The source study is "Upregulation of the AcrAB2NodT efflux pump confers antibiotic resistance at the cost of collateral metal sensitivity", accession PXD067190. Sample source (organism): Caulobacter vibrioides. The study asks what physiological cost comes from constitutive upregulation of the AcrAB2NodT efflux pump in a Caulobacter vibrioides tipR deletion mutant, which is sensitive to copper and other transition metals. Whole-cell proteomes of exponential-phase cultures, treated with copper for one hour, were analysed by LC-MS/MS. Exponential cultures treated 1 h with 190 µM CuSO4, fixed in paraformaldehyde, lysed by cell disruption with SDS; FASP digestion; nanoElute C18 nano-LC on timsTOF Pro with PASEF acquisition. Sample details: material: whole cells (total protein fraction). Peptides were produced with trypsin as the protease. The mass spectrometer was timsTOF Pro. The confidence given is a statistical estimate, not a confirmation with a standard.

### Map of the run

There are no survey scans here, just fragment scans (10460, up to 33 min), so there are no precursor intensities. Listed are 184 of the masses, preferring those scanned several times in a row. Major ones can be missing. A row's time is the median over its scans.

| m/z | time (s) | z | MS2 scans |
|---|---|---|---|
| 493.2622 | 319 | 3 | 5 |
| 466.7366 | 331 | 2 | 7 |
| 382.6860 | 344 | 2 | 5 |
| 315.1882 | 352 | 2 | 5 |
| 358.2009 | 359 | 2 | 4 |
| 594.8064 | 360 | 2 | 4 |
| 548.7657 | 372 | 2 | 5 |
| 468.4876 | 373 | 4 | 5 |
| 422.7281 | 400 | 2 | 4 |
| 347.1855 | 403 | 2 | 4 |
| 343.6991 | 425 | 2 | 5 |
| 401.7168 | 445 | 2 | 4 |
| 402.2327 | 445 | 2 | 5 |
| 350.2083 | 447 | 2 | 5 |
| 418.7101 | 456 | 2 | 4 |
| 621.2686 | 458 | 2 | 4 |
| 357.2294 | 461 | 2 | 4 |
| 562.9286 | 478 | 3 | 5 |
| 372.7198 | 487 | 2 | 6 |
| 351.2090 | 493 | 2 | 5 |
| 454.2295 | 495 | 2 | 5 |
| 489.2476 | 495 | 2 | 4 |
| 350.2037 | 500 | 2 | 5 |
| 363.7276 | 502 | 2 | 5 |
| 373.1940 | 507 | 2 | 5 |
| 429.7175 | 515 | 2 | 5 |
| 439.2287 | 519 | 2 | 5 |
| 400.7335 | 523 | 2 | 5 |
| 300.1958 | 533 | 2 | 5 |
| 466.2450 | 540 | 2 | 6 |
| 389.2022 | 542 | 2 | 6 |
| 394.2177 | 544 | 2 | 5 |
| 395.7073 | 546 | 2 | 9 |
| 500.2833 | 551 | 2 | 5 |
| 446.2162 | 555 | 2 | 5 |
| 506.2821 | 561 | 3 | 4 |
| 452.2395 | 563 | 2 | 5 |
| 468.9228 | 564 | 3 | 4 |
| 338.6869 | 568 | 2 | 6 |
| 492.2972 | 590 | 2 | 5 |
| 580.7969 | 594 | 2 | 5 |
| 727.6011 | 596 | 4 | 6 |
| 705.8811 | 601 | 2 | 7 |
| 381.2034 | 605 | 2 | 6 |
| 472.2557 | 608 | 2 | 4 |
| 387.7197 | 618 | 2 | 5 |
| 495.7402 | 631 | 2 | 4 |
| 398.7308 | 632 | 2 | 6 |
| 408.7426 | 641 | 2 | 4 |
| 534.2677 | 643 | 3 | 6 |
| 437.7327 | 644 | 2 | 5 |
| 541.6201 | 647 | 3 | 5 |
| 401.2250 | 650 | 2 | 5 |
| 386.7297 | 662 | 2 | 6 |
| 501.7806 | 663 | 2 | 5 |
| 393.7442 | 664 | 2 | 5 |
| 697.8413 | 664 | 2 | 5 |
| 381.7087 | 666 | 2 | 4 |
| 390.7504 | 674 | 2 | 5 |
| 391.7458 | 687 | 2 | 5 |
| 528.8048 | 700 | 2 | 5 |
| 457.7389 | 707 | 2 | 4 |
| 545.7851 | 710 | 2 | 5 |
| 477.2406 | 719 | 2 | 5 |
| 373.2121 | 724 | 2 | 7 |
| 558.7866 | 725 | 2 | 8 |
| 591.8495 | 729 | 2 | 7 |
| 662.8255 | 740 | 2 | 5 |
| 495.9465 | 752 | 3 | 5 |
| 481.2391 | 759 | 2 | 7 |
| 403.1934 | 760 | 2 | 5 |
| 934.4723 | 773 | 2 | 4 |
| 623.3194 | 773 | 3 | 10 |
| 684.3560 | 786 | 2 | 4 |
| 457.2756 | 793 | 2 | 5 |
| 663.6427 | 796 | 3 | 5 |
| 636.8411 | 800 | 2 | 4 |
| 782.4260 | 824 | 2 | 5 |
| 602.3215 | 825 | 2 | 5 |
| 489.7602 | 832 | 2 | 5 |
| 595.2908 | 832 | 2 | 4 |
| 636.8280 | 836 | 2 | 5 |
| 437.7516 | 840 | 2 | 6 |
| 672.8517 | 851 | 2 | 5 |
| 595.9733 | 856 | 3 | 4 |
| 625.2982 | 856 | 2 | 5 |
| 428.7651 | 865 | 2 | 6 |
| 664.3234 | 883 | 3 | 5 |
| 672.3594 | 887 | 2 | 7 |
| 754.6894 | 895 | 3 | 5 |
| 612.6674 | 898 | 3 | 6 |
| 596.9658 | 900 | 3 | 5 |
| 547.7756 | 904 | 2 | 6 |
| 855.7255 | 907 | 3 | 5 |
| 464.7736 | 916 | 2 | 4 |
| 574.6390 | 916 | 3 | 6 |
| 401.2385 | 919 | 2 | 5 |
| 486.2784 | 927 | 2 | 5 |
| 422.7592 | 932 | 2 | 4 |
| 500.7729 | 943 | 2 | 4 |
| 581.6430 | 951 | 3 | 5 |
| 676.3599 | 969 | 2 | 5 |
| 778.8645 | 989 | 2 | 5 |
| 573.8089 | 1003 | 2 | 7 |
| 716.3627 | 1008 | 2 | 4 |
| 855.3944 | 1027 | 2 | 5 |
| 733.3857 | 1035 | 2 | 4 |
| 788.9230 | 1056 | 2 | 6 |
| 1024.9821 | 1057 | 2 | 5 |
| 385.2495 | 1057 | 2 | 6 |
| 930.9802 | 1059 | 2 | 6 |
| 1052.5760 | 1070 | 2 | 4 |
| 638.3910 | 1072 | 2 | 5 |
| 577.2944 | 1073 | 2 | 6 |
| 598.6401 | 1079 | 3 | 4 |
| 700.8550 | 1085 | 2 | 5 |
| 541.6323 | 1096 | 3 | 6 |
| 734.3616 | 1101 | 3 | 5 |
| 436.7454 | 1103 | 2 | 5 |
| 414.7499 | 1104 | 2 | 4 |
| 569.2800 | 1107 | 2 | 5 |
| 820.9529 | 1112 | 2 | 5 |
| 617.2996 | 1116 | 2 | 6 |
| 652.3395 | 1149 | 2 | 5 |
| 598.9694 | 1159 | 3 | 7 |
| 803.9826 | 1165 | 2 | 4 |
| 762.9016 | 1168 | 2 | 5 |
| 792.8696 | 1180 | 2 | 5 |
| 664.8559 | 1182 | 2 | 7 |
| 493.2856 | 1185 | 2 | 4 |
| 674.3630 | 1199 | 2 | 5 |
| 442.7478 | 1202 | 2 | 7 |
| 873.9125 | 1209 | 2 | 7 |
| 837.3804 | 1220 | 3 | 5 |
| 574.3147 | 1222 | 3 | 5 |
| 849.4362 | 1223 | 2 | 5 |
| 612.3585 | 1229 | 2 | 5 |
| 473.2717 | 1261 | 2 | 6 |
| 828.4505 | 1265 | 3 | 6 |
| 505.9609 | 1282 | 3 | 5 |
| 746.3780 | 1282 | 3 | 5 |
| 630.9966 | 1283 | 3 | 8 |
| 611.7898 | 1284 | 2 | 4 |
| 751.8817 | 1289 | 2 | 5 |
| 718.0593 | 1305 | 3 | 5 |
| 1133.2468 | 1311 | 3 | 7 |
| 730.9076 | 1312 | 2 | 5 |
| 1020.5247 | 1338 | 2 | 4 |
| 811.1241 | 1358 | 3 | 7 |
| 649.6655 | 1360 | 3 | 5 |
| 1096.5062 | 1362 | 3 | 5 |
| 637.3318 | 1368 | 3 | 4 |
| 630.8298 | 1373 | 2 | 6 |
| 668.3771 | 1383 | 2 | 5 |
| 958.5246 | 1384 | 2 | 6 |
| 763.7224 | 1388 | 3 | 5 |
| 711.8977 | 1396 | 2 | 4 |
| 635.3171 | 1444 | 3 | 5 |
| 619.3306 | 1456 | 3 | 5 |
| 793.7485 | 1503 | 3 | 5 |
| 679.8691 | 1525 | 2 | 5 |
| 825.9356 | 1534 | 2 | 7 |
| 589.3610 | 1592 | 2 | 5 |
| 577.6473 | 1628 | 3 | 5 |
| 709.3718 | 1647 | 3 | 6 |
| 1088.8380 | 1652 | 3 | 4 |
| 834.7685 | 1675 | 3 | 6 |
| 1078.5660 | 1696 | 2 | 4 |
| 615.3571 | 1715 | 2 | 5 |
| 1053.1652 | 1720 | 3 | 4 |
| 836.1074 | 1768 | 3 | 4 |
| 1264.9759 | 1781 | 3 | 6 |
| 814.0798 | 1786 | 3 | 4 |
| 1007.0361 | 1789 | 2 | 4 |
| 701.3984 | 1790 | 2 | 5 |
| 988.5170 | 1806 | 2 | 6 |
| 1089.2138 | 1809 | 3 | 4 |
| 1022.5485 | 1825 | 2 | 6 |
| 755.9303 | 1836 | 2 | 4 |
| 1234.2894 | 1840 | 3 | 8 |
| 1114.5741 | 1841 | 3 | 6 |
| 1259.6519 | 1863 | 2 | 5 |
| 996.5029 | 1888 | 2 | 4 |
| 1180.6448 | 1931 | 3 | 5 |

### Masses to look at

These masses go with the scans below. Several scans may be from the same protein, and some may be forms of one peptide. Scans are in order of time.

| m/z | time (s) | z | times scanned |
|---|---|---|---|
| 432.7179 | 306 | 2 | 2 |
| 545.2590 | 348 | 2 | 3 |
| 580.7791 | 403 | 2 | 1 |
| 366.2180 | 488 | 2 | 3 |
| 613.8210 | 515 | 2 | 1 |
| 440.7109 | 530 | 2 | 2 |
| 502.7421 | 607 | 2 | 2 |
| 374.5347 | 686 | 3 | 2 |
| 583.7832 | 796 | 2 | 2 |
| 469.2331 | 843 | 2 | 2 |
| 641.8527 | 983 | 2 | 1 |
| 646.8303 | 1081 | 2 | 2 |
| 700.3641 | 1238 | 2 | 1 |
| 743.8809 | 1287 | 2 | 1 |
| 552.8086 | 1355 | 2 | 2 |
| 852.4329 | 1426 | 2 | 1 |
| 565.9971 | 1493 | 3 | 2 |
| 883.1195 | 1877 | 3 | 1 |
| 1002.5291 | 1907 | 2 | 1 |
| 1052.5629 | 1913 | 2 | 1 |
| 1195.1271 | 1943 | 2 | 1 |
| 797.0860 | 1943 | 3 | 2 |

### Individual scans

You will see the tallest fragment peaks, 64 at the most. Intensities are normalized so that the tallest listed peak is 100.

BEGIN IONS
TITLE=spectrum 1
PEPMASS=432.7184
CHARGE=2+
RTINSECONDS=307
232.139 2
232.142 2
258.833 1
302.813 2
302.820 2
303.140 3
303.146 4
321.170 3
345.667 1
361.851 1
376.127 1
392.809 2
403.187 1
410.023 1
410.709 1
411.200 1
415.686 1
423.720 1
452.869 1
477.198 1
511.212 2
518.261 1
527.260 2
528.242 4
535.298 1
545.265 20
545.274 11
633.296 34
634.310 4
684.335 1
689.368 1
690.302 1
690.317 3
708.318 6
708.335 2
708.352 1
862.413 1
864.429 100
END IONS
Hits:
1. YRPTDGR: probable
Source protein: Aconitate hydratase (CC_3667, Q9A299)
Peak assignments: {"precursor": 864.429, "b5": 633.296, "y5": 545.265, "b2-NH3": 303.146, "y5-NH3": 528.242, "b6": 690.317, "y2": 232.142, "y5-H2O": 527.260, "y6-NH3": 684.335}

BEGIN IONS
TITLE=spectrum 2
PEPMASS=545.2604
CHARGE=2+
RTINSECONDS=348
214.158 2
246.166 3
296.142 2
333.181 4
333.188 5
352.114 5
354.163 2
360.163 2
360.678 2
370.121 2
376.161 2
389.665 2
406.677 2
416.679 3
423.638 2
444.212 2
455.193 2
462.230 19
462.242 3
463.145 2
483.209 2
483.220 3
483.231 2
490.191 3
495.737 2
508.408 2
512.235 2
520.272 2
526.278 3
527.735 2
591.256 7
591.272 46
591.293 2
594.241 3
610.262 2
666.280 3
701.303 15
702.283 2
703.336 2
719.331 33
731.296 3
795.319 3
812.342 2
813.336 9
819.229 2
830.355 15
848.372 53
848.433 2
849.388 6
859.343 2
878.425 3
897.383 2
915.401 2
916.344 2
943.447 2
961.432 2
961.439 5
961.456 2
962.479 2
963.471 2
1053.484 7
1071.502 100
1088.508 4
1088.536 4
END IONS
Hits:
1. QLEQEESAR: confident
Source protein: Large ribosomal subunit protein bL19 (rplS, P58167)
Peak assignments: {"y7": 848.372, "y5": 591.272, "y6": 719.331, "y4": 462.230, "y7-H2O": 830.355, "y3": 333.188, "y8": 961.456, "b8": 915.401, "b3-NH3": 354.163, "y8-H2O": 943.447, "y5++": 296.142}

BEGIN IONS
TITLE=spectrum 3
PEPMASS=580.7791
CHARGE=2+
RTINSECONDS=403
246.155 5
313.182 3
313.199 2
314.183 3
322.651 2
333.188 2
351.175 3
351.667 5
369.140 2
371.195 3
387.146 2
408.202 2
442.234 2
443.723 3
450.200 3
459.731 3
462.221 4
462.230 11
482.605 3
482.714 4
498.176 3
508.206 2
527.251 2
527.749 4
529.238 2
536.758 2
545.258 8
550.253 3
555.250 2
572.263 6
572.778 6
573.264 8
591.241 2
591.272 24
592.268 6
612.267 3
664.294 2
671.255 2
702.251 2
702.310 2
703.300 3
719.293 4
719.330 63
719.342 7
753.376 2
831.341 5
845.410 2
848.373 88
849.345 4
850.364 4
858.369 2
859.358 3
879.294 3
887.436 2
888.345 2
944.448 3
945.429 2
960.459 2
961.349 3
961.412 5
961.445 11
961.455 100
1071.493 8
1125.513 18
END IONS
Against scan 2, the neutral mass is about 71.04 Da heavier. Shared peaks include that scan's y3, y4, y5, y6, y7 and y8.
Hits:
1. AQLEQEESAR: confident
Source protein: Large ribosomal subunit protein bL19 (rplS, P58167)
Peak assignments: {"y8": 961.455, "y7": 848.373, "y6": 719.330, "y5": 591.272, "y4": 462.230, "y9-H2O": 1071.493, "y5-H2O": 573.264, "y9++": 545.258, "precursor-NH3++": 572.263, "y2": 246.155, "y7-NH3": 831.341, "int QLE": 371.195, "b3": 313.182, "b4": 442.234, "y3": 333.188, "y6-NH3": 702.310}

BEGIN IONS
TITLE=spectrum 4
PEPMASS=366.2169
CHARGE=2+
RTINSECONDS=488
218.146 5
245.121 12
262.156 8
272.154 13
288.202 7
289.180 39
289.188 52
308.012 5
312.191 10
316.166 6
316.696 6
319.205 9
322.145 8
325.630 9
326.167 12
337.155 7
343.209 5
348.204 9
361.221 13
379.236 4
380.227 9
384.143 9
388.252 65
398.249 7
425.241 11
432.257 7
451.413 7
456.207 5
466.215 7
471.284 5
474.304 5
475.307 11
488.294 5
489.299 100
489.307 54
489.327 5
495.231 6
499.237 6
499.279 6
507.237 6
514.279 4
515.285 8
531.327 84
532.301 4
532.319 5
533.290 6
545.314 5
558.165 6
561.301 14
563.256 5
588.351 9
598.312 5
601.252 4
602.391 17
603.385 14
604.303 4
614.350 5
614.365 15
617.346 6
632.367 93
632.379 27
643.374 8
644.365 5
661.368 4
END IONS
Hits:
1. EITVAAK: confident
Source protein: Probable transcriptional regulatory protein CC_3243 (CC_3243, Q9A3G1)
Peak assignments: {"y4": 388.252, "y5": 489.307, "y3": 289.188, "y6": 602.391, "b3-H2O": 326.167, "b4-H2O": 425.241, "y2": 218.146, "y5-H2O": 471.284, "b5": 514.279}

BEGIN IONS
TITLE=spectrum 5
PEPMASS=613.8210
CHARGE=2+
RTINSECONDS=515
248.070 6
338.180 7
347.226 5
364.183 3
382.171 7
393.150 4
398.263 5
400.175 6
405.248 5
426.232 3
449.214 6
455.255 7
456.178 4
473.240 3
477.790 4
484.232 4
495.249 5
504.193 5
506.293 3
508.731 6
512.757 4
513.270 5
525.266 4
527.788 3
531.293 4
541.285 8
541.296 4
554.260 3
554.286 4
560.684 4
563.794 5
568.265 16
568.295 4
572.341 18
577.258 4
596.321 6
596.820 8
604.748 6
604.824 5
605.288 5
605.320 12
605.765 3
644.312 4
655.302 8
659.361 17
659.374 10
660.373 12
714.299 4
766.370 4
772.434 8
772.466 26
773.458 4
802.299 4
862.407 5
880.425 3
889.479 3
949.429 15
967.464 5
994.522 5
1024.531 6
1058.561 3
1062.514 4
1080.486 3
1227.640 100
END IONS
Hits:
1. TTDHISPAGSIK: confident
Source protein: Aconitate hydratase (CC_3667, Q9A299)
Peak assignments: {"y8": 772.466, "y6": 572.341, "b5": 568.265, "b10-H2O": 949.429, "precursor-NH3++": 605.320, "y7": 659.374, "b6": 655.302, "y9++": 455.255, "y10": 1024.531, "y3": 347.226, "b10": 967.464, "precursor-H2O++": 604.824, "b9-H2O": 862.407, "y11-H2O++": 554.286, "b11-H2O": 1062.514, "b10++": 484.232, "b9": 880.425}

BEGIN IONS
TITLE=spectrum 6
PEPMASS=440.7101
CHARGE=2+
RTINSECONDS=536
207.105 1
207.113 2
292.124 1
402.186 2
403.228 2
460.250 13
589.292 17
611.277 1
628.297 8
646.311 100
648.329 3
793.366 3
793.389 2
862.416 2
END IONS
Hits:
1. SFGEGVER: confident
Source protein: Large ribosomal subunit protein bL19 (rplS, P58167)
Peak assignments: {"y6": 646.311, "y5": 589.292, "y4": 460.250, "y6-H2O": 628.297, "y3": 403.228, "y7": 793.389, "a2": 207.113, "b3": 292.124}

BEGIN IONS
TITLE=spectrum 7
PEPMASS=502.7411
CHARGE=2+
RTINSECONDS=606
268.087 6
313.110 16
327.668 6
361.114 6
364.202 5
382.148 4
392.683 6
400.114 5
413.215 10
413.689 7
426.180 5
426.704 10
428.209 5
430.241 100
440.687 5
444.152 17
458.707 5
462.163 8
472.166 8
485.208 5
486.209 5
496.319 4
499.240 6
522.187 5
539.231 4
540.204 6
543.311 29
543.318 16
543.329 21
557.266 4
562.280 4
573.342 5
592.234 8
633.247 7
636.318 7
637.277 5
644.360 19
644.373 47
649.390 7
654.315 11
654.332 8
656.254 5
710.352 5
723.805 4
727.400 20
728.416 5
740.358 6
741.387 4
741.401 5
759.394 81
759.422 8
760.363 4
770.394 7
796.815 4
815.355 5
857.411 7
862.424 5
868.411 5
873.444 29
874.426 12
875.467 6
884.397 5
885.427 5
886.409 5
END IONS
Hits:
1. MNDTIPSAR: confident
Source protein: Phosphate import ATP-binding protein PstB (pstB, P0CAT6)
Peak assignments: {"y4": 430.241, "y7": 759.394, "y6": 644.373, "y8": 873.444, "y5": 543.329, "b4-H2O": 444.152, "y4-NH3": 413.215, "b4": 462.163, "b3": 361.114, "y7-H2O": 741.387}

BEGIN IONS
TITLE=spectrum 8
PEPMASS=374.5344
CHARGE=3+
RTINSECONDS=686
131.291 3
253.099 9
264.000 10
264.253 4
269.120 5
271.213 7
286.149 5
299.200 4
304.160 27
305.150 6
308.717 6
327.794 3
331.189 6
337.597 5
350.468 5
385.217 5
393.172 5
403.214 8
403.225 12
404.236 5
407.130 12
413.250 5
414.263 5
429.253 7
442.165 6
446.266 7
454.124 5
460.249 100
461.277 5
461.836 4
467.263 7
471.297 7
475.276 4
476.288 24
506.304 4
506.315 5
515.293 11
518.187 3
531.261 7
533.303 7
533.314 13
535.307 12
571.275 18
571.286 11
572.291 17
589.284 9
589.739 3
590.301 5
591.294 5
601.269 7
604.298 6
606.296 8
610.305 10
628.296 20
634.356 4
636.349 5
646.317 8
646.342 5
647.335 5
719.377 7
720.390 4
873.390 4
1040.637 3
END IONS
Compared with scan 6, the neutral mass is about 241.18 Da heavier. Shared peaks include scan 6's y3, y4, y5 and y6. Shifted by that mass: that scan's b3 to 533.303 (b5 here).
Hits:
1. KISFGEGVER: confident
Source protein: Large ribosomal subunit protein bL19 (rplS, P58167)
Peak assignments: {"y4": 460.249, "y2": 304.160, "b4": 476.288, "y6-H2O": 628.296, "y3": 403.225, "b5-H2O": 515.293, "y5-H2O": 571.286, "y5": 589.284, "y6": 646.317, "b5": 533.303, "b7": 719.377, "y3-H2O": 385.217, "y2-H2O": 286.149}

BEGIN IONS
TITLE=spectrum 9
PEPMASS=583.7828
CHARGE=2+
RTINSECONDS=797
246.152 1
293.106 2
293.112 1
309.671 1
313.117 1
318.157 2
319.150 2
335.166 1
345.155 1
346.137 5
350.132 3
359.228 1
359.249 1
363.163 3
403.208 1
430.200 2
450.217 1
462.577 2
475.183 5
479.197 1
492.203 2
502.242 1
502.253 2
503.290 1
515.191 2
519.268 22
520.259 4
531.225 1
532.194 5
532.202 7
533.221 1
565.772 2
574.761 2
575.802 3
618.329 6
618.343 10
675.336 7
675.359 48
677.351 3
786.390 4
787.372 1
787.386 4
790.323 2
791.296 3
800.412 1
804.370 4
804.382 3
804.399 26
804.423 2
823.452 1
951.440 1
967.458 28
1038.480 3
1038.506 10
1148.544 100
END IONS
Hits:
1. QAYEGVC[Carbamidomethyl]IAR: confident
Source protein: Large ribosomal subunit protein bL19 (rplS, P58167)
Peak assignments: {"y6": 675.359, "y8": 967.458, "y7": 804.399, "y4": 519.268, "y9": 1038.506, "y5": 618.343, "b5-NH3": 532.202, "b3-NH3": 346.137, "b4-NH3": 475.183, "y7-H2O": 786.390, "b3": 363.163, "b7-NH3": 791.296, "int YEG": 350.132, "b4": 492.203, "b7-H2O": 790.323, "b3-H2O": 345.155, "y4-NH3": 502.242, "int YE": 293.112, "y5++": 309.671, "a3": 335.166, "y7-NH3": 787.372, "y2": 246.152, "b5-H2O": 531.225}

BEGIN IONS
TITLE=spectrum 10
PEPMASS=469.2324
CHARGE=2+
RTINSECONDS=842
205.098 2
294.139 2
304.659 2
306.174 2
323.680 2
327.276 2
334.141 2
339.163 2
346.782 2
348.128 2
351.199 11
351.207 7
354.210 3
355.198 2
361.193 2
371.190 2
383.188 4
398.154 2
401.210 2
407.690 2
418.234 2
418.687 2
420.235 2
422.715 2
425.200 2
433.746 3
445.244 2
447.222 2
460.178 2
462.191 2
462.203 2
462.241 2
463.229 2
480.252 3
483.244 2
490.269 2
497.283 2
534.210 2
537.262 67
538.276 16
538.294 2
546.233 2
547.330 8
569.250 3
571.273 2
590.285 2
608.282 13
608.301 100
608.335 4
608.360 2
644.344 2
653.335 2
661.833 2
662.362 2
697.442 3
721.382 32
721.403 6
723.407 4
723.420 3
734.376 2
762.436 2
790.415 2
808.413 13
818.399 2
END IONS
Hits:
1. ESLAGEFGK: confident
Source protein: Aconitate hydratase (CC_3667, Q9A299)
Peak assignments: {"y6": 608.301, "y5": 537.262, "y7": 721.382, "y8": 808.413, "y3": 351.199, "b4-H2O": 383.188, "b6-H2O": 569.250, "y8-H2O": 790.415, "int LAGE": 371.190, "y6-H2O": 590.285, "y7++": 361.193}

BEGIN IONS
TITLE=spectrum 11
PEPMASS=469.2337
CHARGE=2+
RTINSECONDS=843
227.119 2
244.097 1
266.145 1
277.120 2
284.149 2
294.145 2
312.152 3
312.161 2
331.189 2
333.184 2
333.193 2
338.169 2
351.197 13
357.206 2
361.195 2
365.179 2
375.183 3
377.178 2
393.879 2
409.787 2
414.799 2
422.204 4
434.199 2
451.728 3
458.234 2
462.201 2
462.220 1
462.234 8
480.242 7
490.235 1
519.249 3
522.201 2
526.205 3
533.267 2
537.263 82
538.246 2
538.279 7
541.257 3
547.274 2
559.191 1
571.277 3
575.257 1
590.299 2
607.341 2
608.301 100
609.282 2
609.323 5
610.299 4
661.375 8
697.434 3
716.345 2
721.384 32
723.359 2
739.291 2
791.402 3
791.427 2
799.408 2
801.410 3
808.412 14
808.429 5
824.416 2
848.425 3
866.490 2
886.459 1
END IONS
The same precursor as scan 10 and at about the same time. The peaks in common include that scan's y3, y5, y6, y7, y7++ and y8.
Hits:
1. ESLAGEFGK: confident
Source protein: Aconitate hydratase (CC_3667, Q9A299)
Peak assignments: {"y6": 608.301, "y5": 537.263, "y7": 721.384, "y8": 808.412, "y3": 351.197, "y4-H2O": 462.234, "y4": 480.242, "b3-H2O": 312.152, "y5-H2O": 519.249, "y7++": 361.195}

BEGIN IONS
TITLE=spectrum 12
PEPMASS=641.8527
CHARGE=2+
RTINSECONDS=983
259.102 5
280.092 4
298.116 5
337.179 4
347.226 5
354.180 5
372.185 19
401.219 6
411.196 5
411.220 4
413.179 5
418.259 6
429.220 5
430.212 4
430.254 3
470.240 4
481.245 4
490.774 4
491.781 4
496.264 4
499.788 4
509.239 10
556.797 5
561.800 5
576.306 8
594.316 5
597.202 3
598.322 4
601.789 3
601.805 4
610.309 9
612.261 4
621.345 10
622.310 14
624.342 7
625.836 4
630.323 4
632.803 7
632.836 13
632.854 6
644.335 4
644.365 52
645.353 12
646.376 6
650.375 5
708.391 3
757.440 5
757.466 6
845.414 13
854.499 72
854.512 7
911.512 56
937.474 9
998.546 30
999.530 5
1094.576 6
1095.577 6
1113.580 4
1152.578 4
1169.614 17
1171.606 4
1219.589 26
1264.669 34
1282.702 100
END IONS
Hits:
1. IGNSGPLPEAISK: confident
Source protein: Aconitate hydratase (CC_3667, Q9A299)
Peak assignments: {"y8": 854.499, "y9": 911.512, "y6": 644.365, "y10": 998.546, "b4": 372.185, "y12": 1169.614, "b7-NH3": 622.310, "b6-NH3": 509.239, "y12-H2O++": 576.306, "y11-NH3": 1095.577, "y11-H2O": 1094.576, "precursor-H2O++": 632.854, "y4": 418.259, "b5-H2O": 411.196, "y7": 757.440, "int GNS": 259.102, "b4-H2O": 354.180, "y3": 347.226, "y11++": 556.797, "int LPEA": 411.220, "y12-NH3": 1152.578, "y10-H2O++": 490.774}

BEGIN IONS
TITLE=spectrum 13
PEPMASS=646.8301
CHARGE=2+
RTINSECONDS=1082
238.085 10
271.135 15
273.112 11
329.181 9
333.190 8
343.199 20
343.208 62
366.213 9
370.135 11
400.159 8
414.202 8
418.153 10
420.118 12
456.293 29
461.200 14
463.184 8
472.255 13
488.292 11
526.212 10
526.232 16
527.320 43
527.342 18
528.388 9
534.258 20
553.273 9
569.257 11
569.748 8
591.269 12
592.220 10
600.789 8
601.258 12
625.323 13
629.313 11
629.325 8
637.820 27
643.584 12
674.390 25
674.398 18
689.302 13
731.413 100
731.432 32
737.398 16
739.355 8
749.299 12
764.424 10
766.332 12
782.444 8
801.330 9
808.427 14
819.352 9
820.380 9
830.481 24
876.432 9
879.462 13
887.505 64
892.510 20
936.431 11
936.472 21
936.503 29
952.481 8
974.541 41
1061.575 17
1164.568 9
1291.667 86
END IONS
Hits:
1. SGSSSGVGFAIPAR: confident
Source protein: Serine protease (B7Z12_11645, A0A258D4F1)
Peak assignments: {"y7": 731.413, "y9": 887.505, "y3": 343.208, "y5": 527.320, "y10": 974.541, "y4": 456.293, "precursor-H2O++": 637.820, "y8": 830.481, "y6": 674.398, "y11": 1061.575, "b9": 766.332, "b8-H2O": 601.258, "b10-H2O": 819.352, "y7++": 366.213, "b6": 463.184}

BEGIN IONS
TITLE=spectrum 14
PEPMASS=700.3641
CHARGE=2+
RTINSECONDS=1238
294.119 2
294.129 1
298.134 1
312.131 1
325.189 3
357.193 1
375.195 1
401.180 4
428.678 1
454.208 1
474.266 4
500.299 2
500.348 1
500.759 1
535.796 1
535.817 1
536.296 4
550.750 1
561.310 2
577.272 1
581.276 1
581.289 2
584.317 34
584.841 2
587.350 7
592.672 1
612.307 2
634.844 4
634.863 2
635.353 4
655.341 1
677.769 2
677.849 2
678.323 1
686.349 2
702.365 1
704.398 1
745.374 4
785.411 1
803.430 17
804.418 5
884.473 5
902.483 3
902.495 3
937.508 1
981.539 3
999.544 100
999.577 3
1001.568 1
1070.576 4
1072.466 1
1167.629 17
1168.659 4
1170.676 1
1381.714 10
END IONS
Hits:
1. MTPAPVTDIVEAR: confident
Source protein: Aconitate hydratase (CC_3667, Q9A299)
Peak assignments: {"y9": 999.544, "y11++": 584.317, "y7": 803.430, "y11": 1167.629, "y5": 587.350, "y8-H2O": 884.473, "y12++": 634.844, "y10": 1070.576, "y4": 474.266, "b4": 401.180, "y9-H2O": 981.539, "y8": 902.495, "int PAPVTD": 581.289, "y3-H2O": 357.193, "y3": 375.195, "y10++": 535.796, "y7-H2O": 785.411, "y6": 702.365}

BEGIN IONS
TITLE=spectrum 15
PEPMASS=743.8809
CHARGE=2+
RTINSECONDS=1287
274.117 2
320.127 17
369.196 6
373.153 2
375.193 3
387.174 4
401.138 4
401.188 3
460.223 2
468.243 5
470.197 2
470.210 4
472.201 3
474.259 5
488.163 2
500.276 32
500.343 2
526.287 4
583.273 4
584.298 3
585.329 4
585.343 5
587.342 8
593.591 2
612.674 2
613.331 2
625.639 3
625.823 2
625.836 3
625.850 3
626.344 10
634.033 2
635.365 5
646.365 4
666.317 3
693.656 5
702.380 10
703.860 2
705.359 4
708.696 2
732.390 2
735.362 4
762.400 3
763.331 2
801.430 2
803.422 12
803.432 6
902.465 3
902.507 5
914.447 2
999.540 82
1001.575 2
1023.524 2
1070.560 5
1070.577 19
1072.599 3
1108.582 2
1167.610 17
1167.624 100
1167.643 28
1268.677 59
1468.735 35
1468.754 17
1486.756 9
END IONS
Relative to scan 14, this peptide measures about 87.03 Da heavier. Recurring here: scan 14's y4, y5, y6, y7, y8, y9, y10 and y11.
Hits:
1. SMTPAPVTDIVEAR: confident
Source protein: Aconitate hydratase (CC_3667, Q9A299)
Peak assignments: {"y9": 999.540, "y12": 1268.677, "y9++": 500.276, "y11": 1167.643, "y10": 1070.577, "b3": 320.127, "y7": 803.422, "y6": 702.380, "y12-NH3++": 626.344, "precursor": 1486.756, "y5": 587.342, "y8": 902.507, "y4": 474.259, "int PVTDI": 526.287, "b5-H2O": 470.210, "precursor-NH3++": 735.362, "b7-H2O": 666.317, "y12-H2O++": 625.836, "y3": 375.193}

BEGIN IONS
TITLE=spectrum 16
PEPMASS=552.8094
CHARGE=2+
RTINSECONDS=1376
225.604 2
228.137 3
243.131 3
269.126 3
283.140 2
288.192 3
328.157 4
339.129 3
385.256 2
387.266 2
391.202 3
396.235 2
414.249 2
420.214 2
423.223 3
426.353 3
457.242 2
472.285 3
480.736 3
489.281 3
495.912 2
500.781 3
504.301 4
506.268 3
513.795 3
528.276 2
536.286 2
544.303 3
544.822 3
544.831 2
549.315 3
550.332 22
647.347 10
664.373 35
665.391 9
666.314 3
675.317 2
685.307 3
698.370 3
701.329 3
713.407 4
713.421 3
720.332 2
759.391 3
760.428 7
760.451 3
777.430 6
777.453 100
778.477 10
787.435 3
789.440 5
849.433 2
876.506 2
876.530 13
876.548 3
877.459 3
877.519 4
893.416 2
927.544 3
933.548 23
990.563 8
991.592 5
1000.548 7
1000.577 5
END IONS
Hits:
1. NGGVLNYVLR: confident
Source protein: Aconitate hydratase (CC_3667, Q9A299)
Peak assignments: {"y6": 777.453, "y5": 664.373, "y8": 933.548, "y4": 550.332, "y7": 876.530, "y5-NH3": 647.347, "y9": 990.563, "y6-NH3": 760.428, "b4": 328.157, "b5-H2O": 423.223, "b7-NH3": 701.329, "precursor-NH3++": 544.303, "y3": 387.266}

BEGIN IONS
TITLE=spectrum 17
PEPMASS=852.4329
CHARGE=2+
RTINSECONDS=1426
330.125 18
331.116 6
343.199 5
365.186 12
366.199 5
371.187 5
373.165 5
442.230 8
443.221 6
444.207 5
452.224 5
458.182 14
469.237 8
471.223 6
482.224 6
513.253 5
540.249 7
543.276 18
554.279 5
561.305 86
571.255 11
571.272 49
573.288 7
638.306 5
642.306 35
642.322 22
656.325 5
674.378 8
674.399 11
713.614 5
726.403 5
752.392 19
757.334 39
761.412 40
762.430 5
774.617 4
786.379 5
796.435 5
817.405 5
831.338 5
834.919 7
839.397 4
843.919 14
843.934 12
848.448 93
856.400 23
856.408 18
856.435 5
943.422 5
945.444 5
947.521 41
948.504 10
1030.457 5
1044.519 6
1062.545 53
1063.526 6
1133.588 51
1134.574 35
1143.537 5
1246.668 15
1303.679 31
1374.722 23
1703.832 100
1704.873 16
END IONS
Hits:
1. AEEAGLADVSSLPVSMK: probable
Source protein: Aconitate hydratase (CC_3667, Q9A299)
Peak assignments: {"y8": 848.448, "y5": 561.305, "y10": 1062.545, "y11": 1133.588, "b6": 571.272, "y9": 947.521, "y7": 761.412, "b8": 757.334, "b7": 642.306, "y13": 1303.679, "y14": 1374.722, "y15++": 752.392, "a6": 543.276, "b3": 330.125, "b9": 856.408, "y12": 1246.668, "precursor-NH3++": 843.919, "b5": 458.182, "y3": 365.186, "y6": 674.399, "y10-H2O": 1044.519, "b11": 1030.457, "b10": 943.422, "b12": 1143.537}

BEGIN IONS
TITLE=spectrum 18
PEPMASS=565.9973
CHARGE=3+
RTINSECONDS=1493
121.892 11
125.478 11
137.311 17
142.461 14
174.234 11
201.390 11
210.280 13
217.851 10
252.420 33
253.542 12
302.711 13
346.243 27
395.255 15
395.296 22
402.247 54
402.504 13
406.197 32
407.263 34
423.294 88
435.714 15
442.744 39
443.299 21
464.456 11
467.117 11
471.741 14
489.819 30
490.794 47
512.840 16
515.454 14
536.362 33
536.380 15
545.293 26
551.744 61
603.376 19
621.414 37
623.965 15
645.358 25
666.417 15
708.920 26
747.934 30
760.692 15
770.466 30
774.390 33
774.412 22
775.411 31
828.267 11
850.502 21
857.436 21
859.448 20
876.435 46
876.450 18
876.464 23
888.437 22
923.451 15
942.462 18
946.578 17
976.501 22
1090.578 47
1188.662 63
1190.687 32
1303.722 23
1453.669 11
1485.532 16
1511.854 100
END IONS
Hits:
1. AIPILVLTTESDPAKK: confident
Source protein: Response regulator (B7Z12_14115, A0A258D1F3)
Peak assignments: {"y14": 1511.854, "int PILV": 423.294, "y11": 1188.662, "y7": 774.390, "y14-NH3++": 747.934, "y3": 346.243, "y10++": 545.293, "y6": 645.358, "y9": 976.501, "y4": 443.299, "y8-H2O": 857.436, "int PILVL": 536.380}

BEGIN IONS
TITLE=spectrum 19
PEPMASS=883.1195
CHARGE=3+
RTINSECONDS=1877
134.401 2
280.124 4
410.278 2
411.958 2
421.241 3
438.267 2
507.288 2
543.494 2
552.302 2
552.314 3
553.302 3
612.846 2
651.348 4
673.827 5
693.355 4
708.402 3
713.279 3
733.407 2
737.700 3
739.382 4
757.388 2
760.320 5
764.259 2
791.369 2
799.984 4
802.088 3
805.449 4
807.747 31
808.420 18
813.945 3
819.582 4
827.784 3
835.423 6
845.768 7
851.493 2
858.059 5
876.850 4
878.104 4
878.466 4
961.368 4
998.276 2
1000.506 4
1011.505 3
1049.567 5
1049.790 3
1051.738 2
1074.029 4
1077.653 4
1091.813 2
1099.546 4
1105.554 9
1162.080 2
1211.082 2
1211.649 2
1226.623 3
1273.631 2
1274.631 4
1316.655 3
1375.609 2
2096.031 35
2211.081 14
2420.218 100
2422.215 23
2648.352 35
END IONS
Hits:
1. INPLNPVDLVIDHSVMVDNFGNPK: probable
Source protein: Aconitate hydratase (CC_3667, Q9A299)
Peak assignments: {"y22": 2420.218, "y19": 2096.031, "y20++": 1105.554, "b15-NH3++": 805.449, "b4-NH3": 421.241, "b5": 552.314, "b15++": 813.945, "y7": 791.369, "b4": 438.267, "y21++": 1162.080, "a4": 410.278}

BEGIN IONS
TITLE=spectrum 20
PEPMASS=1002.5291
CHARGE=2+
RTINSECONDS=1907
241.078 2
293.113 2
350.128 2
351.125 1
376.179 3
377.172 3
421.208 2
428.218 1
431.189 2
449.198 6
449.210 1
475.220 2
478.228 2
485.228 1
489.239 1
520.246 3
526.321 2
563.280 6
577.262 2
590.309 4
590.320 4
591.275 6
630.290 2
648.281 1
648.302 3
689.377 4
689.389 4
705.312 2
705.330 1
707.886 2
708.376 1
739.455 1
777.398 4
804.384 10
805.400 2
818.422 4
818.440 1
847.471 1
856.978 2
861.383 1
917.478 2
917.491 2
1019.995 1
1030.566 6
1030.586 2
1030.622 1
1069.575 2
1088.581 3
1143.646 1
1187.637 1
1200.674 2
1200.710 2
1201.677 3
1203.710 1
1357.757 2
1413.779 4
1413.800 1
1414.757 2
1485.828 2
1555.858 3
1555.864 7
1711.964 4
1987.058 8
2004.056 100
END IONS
Hits:
1. YEGVAAGGVGIIVEVLTDNK: confident
Source protein: Probable transcriptional regulatory protein CC_3243 (CC_3243, Q9A3G1)
Peak assignments: {"precursor": 2004.056, "b9": 804.384, "y16": 1555.864, "a6": 563.280, "b6": 591.275, "b4": 449.198, "y18": 1711.964, "y5": 590.309, "y6": 689.377, "y7": 818.422, "b7": 648.302, "b5": 520.246, "y3": 376.179, "y11 M+1": 1201.677, "b15": 1414.757, "b3": 350.128, "b8": 705.312, "a4": 421.208, "y9": 1030.586, "y11": 1200.674, "b12-H2O": 1069.575, "b4-H2O": 431.189, "y8": 917.491, "b2": 293.113, "b7-H2O": 630.290, "y10": 1143.646, "y14": 1413.800, "y18-H2O++": 847.471}

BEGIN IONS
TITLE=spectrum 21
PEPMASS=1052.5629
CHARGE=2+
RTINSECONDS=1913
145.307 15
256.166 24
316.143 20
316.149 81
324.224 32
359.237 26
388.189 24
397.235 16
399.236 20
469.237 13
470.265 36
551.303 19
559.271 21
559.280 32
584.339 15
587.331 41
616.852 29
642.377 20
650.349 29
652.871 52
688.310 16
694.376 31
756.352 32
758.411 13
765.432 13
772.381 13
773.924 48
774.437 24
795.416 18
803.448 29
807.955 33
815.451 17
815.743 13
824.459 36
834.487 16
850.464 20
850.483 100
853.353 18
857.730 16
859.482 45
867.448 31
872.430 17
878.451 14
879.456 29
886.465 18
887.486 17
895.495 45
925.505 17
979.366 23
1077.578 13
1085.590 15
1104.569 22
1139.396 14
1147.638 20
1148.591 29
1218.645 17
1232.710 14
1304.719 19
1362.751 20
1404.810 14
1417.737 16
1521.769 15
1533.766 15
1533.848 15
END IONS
Hits:
1. ALADVLGGTLHALALETAAPAE: probable
Source protein: BolA family transcriptional regulator (CA606_09820, A0A290MKU7)
Peak assignments: {"y3": 316.149, "b18++": 859.482, "b5": 470.265, "b13++": 616.852, "b3": 256.166, "y6": 559.271, "b18-H2O++": 850.464, "b12-H2O++": 551.303, "y9": 872.430, "y7": 688.310, "y16": 1521.769, "b13": 1232.710}

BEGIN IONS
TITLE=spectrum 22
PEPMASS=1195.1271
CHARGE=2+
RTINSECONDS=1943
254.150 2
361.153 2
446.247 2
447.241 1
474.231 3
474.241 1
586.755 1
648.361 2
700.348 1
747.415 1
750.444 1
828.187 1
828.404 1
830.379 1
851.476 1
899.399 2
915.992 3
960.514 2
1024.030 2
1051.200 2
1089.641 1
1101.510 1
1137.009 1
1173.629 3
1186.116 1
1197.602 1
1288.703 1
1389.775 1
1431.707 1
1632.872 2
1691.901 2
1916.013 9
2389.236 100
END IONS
Hits:
1. LTGAMPEGATATDLVLTVTQMLR: probable
Source protein: Aconitate hydratase (CC_3667, Q9A299)
Peak assignments: {"precursor": 2389.236, "y18": 1916.013, "y19++": 1024.030, "y5": 648.361, "b3-H2O": 254.150, "y15": 1632.872, "b5": 474.241, "b12": 1101.510, "b9": 828.404, "precursor-H2O++": 1186.116, "y12": 1389.775, "y6": 747.415}

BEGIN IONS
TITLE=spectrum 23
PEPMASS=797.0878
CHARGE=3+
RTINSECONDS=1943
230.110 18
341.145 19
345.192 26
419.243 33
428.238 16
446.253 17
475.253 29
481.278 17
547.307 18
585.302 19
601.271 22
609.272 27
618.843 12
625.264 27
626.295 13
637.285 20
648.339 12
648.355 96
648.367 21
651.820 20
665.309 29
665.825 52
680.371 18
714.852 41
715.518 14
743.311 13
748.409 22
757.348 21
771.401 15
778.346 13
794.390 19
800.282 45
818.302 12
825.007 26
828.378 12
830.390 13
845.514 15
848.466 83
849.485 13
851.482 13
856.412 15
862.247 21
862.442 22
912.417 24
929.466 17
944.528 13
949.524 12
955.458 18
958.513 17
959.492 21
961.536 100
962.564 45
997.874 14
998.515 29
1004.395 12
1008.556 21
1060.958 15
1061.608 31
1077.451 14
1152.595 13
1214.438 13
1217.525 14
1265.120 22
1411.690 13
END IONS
Hits:
1. LTGAMPEGATATDLVLTVTQMLR: probable
Source protein: Aconitate hydratase (CC_3667, Q9A299)
Peak assignments: {"y8": 961.536, "y5": 648.355, "y7": 848.466, "y3": 419.243, "b8": 757.348, "y4": 547.307, "y8++": 481.278, "y18++": 958.513, "y8-NH3": 944.528, "b9": 828.378, "y18-H2O++": 949.524}

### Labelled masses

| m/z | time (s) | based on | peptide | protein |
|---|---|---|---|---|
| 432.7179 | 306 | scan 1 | YRPTDGR | Aconitate hydratase (Q9A299) |
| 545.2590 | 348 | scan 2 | QLEQEESAR | rplS |
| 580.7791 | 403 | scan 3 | AQLEQEESAR | rplS |
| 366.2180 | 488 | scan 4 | EITVAAK | CC_3243 |
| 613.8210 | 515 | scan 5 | TTDHISPAGSIK | Aconitate hydratase (Q9A299) |
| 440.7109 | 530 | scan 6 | SFGEGVER | rplS |
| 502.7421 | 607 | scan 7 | MNDTIPSAR | pstB |
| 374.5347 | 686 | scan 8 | KISFGEGVER | rplS |
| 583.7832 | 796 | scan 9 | QAYEGVC[Carbamidomethyl]IAR | rplS |
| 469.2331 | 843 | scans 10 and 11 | ESLAGEFGK | Aconitate hydratase (Q9A299) |
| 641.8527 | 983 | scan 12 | IGNSGPLPEAISK | Aconitate hydratase (Q9A299) |
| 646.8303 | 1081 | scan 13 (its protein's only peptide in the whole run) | SGSSSGVGFAIPAR | Serine protease (A0A258D4F1) (rests on one peptide) |
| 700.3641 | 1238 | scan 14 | MTPAPVTDIVEAR | Aconitate hydratase (Q9A299) |
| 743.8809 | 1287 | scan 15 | SMTPAPVTDIVEAR | Aconitate hydratase (Q9A299) |
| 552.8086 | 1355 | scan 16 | NGGVLNYVLR | Aconitate hydratase (Q9A299) |
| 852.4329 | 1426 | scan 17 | AEEAGLADVSSLPVSMK | Aconitate hydratase (Q9A299) |
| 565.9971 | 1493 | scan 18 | AIPILVLTTESDPAKK | Response regulator (A0A258D1F3) |
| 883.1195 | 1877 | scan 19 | INPLNPVDLVIDHSVMVDNFGNPK | Aconitate hydratase (Q9A299) |
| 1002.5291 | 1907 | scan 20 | YEGVAAGGVGIIVEVLTDNK | CC_3243 |
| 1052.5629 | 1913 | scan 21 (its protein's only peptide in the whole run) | ALADVLGGTLHALALETAAPAE | BolA family transcriptional regulator (A0A290MKU7) (rests on one peptide) |
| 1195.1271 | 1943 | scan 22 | LTGAMPEGATATDLVLTVTQMLR | Aconitate hydratase (Q9A299) |
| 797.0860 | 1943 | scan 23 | LTGAMPEGATATDLVLTVTQMLR | Aconitate hydratase (Q9A299) |

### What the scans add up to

- Scans 1, 5, 10, 11, 12, 14, 15, 16, 17, 19, 22 and 23: 10 peptides of Aconitate hydratase (CC_3667, Q9A299). These scans cover residues 36-52, 127-150, 264-286, 406-414, 514-526, 660-673, 683-694, 861-867 and 888-897 of its 903 residues.
- Scans 2, 3, 6, 8 and 9: 5 peptides of Large ribosomal subunit protein bL19 (rplS, P58167). These scans cover residues 7-16, 47-56 and 69-78 of its 131 residues.
- Scans 4 and 20: 2 peptides of Probable transcriptional regulatory protein CC_3243 (CC_3243, Q9A3G1). These scans cover residues 31-37 and 86-105 of its 251 residues.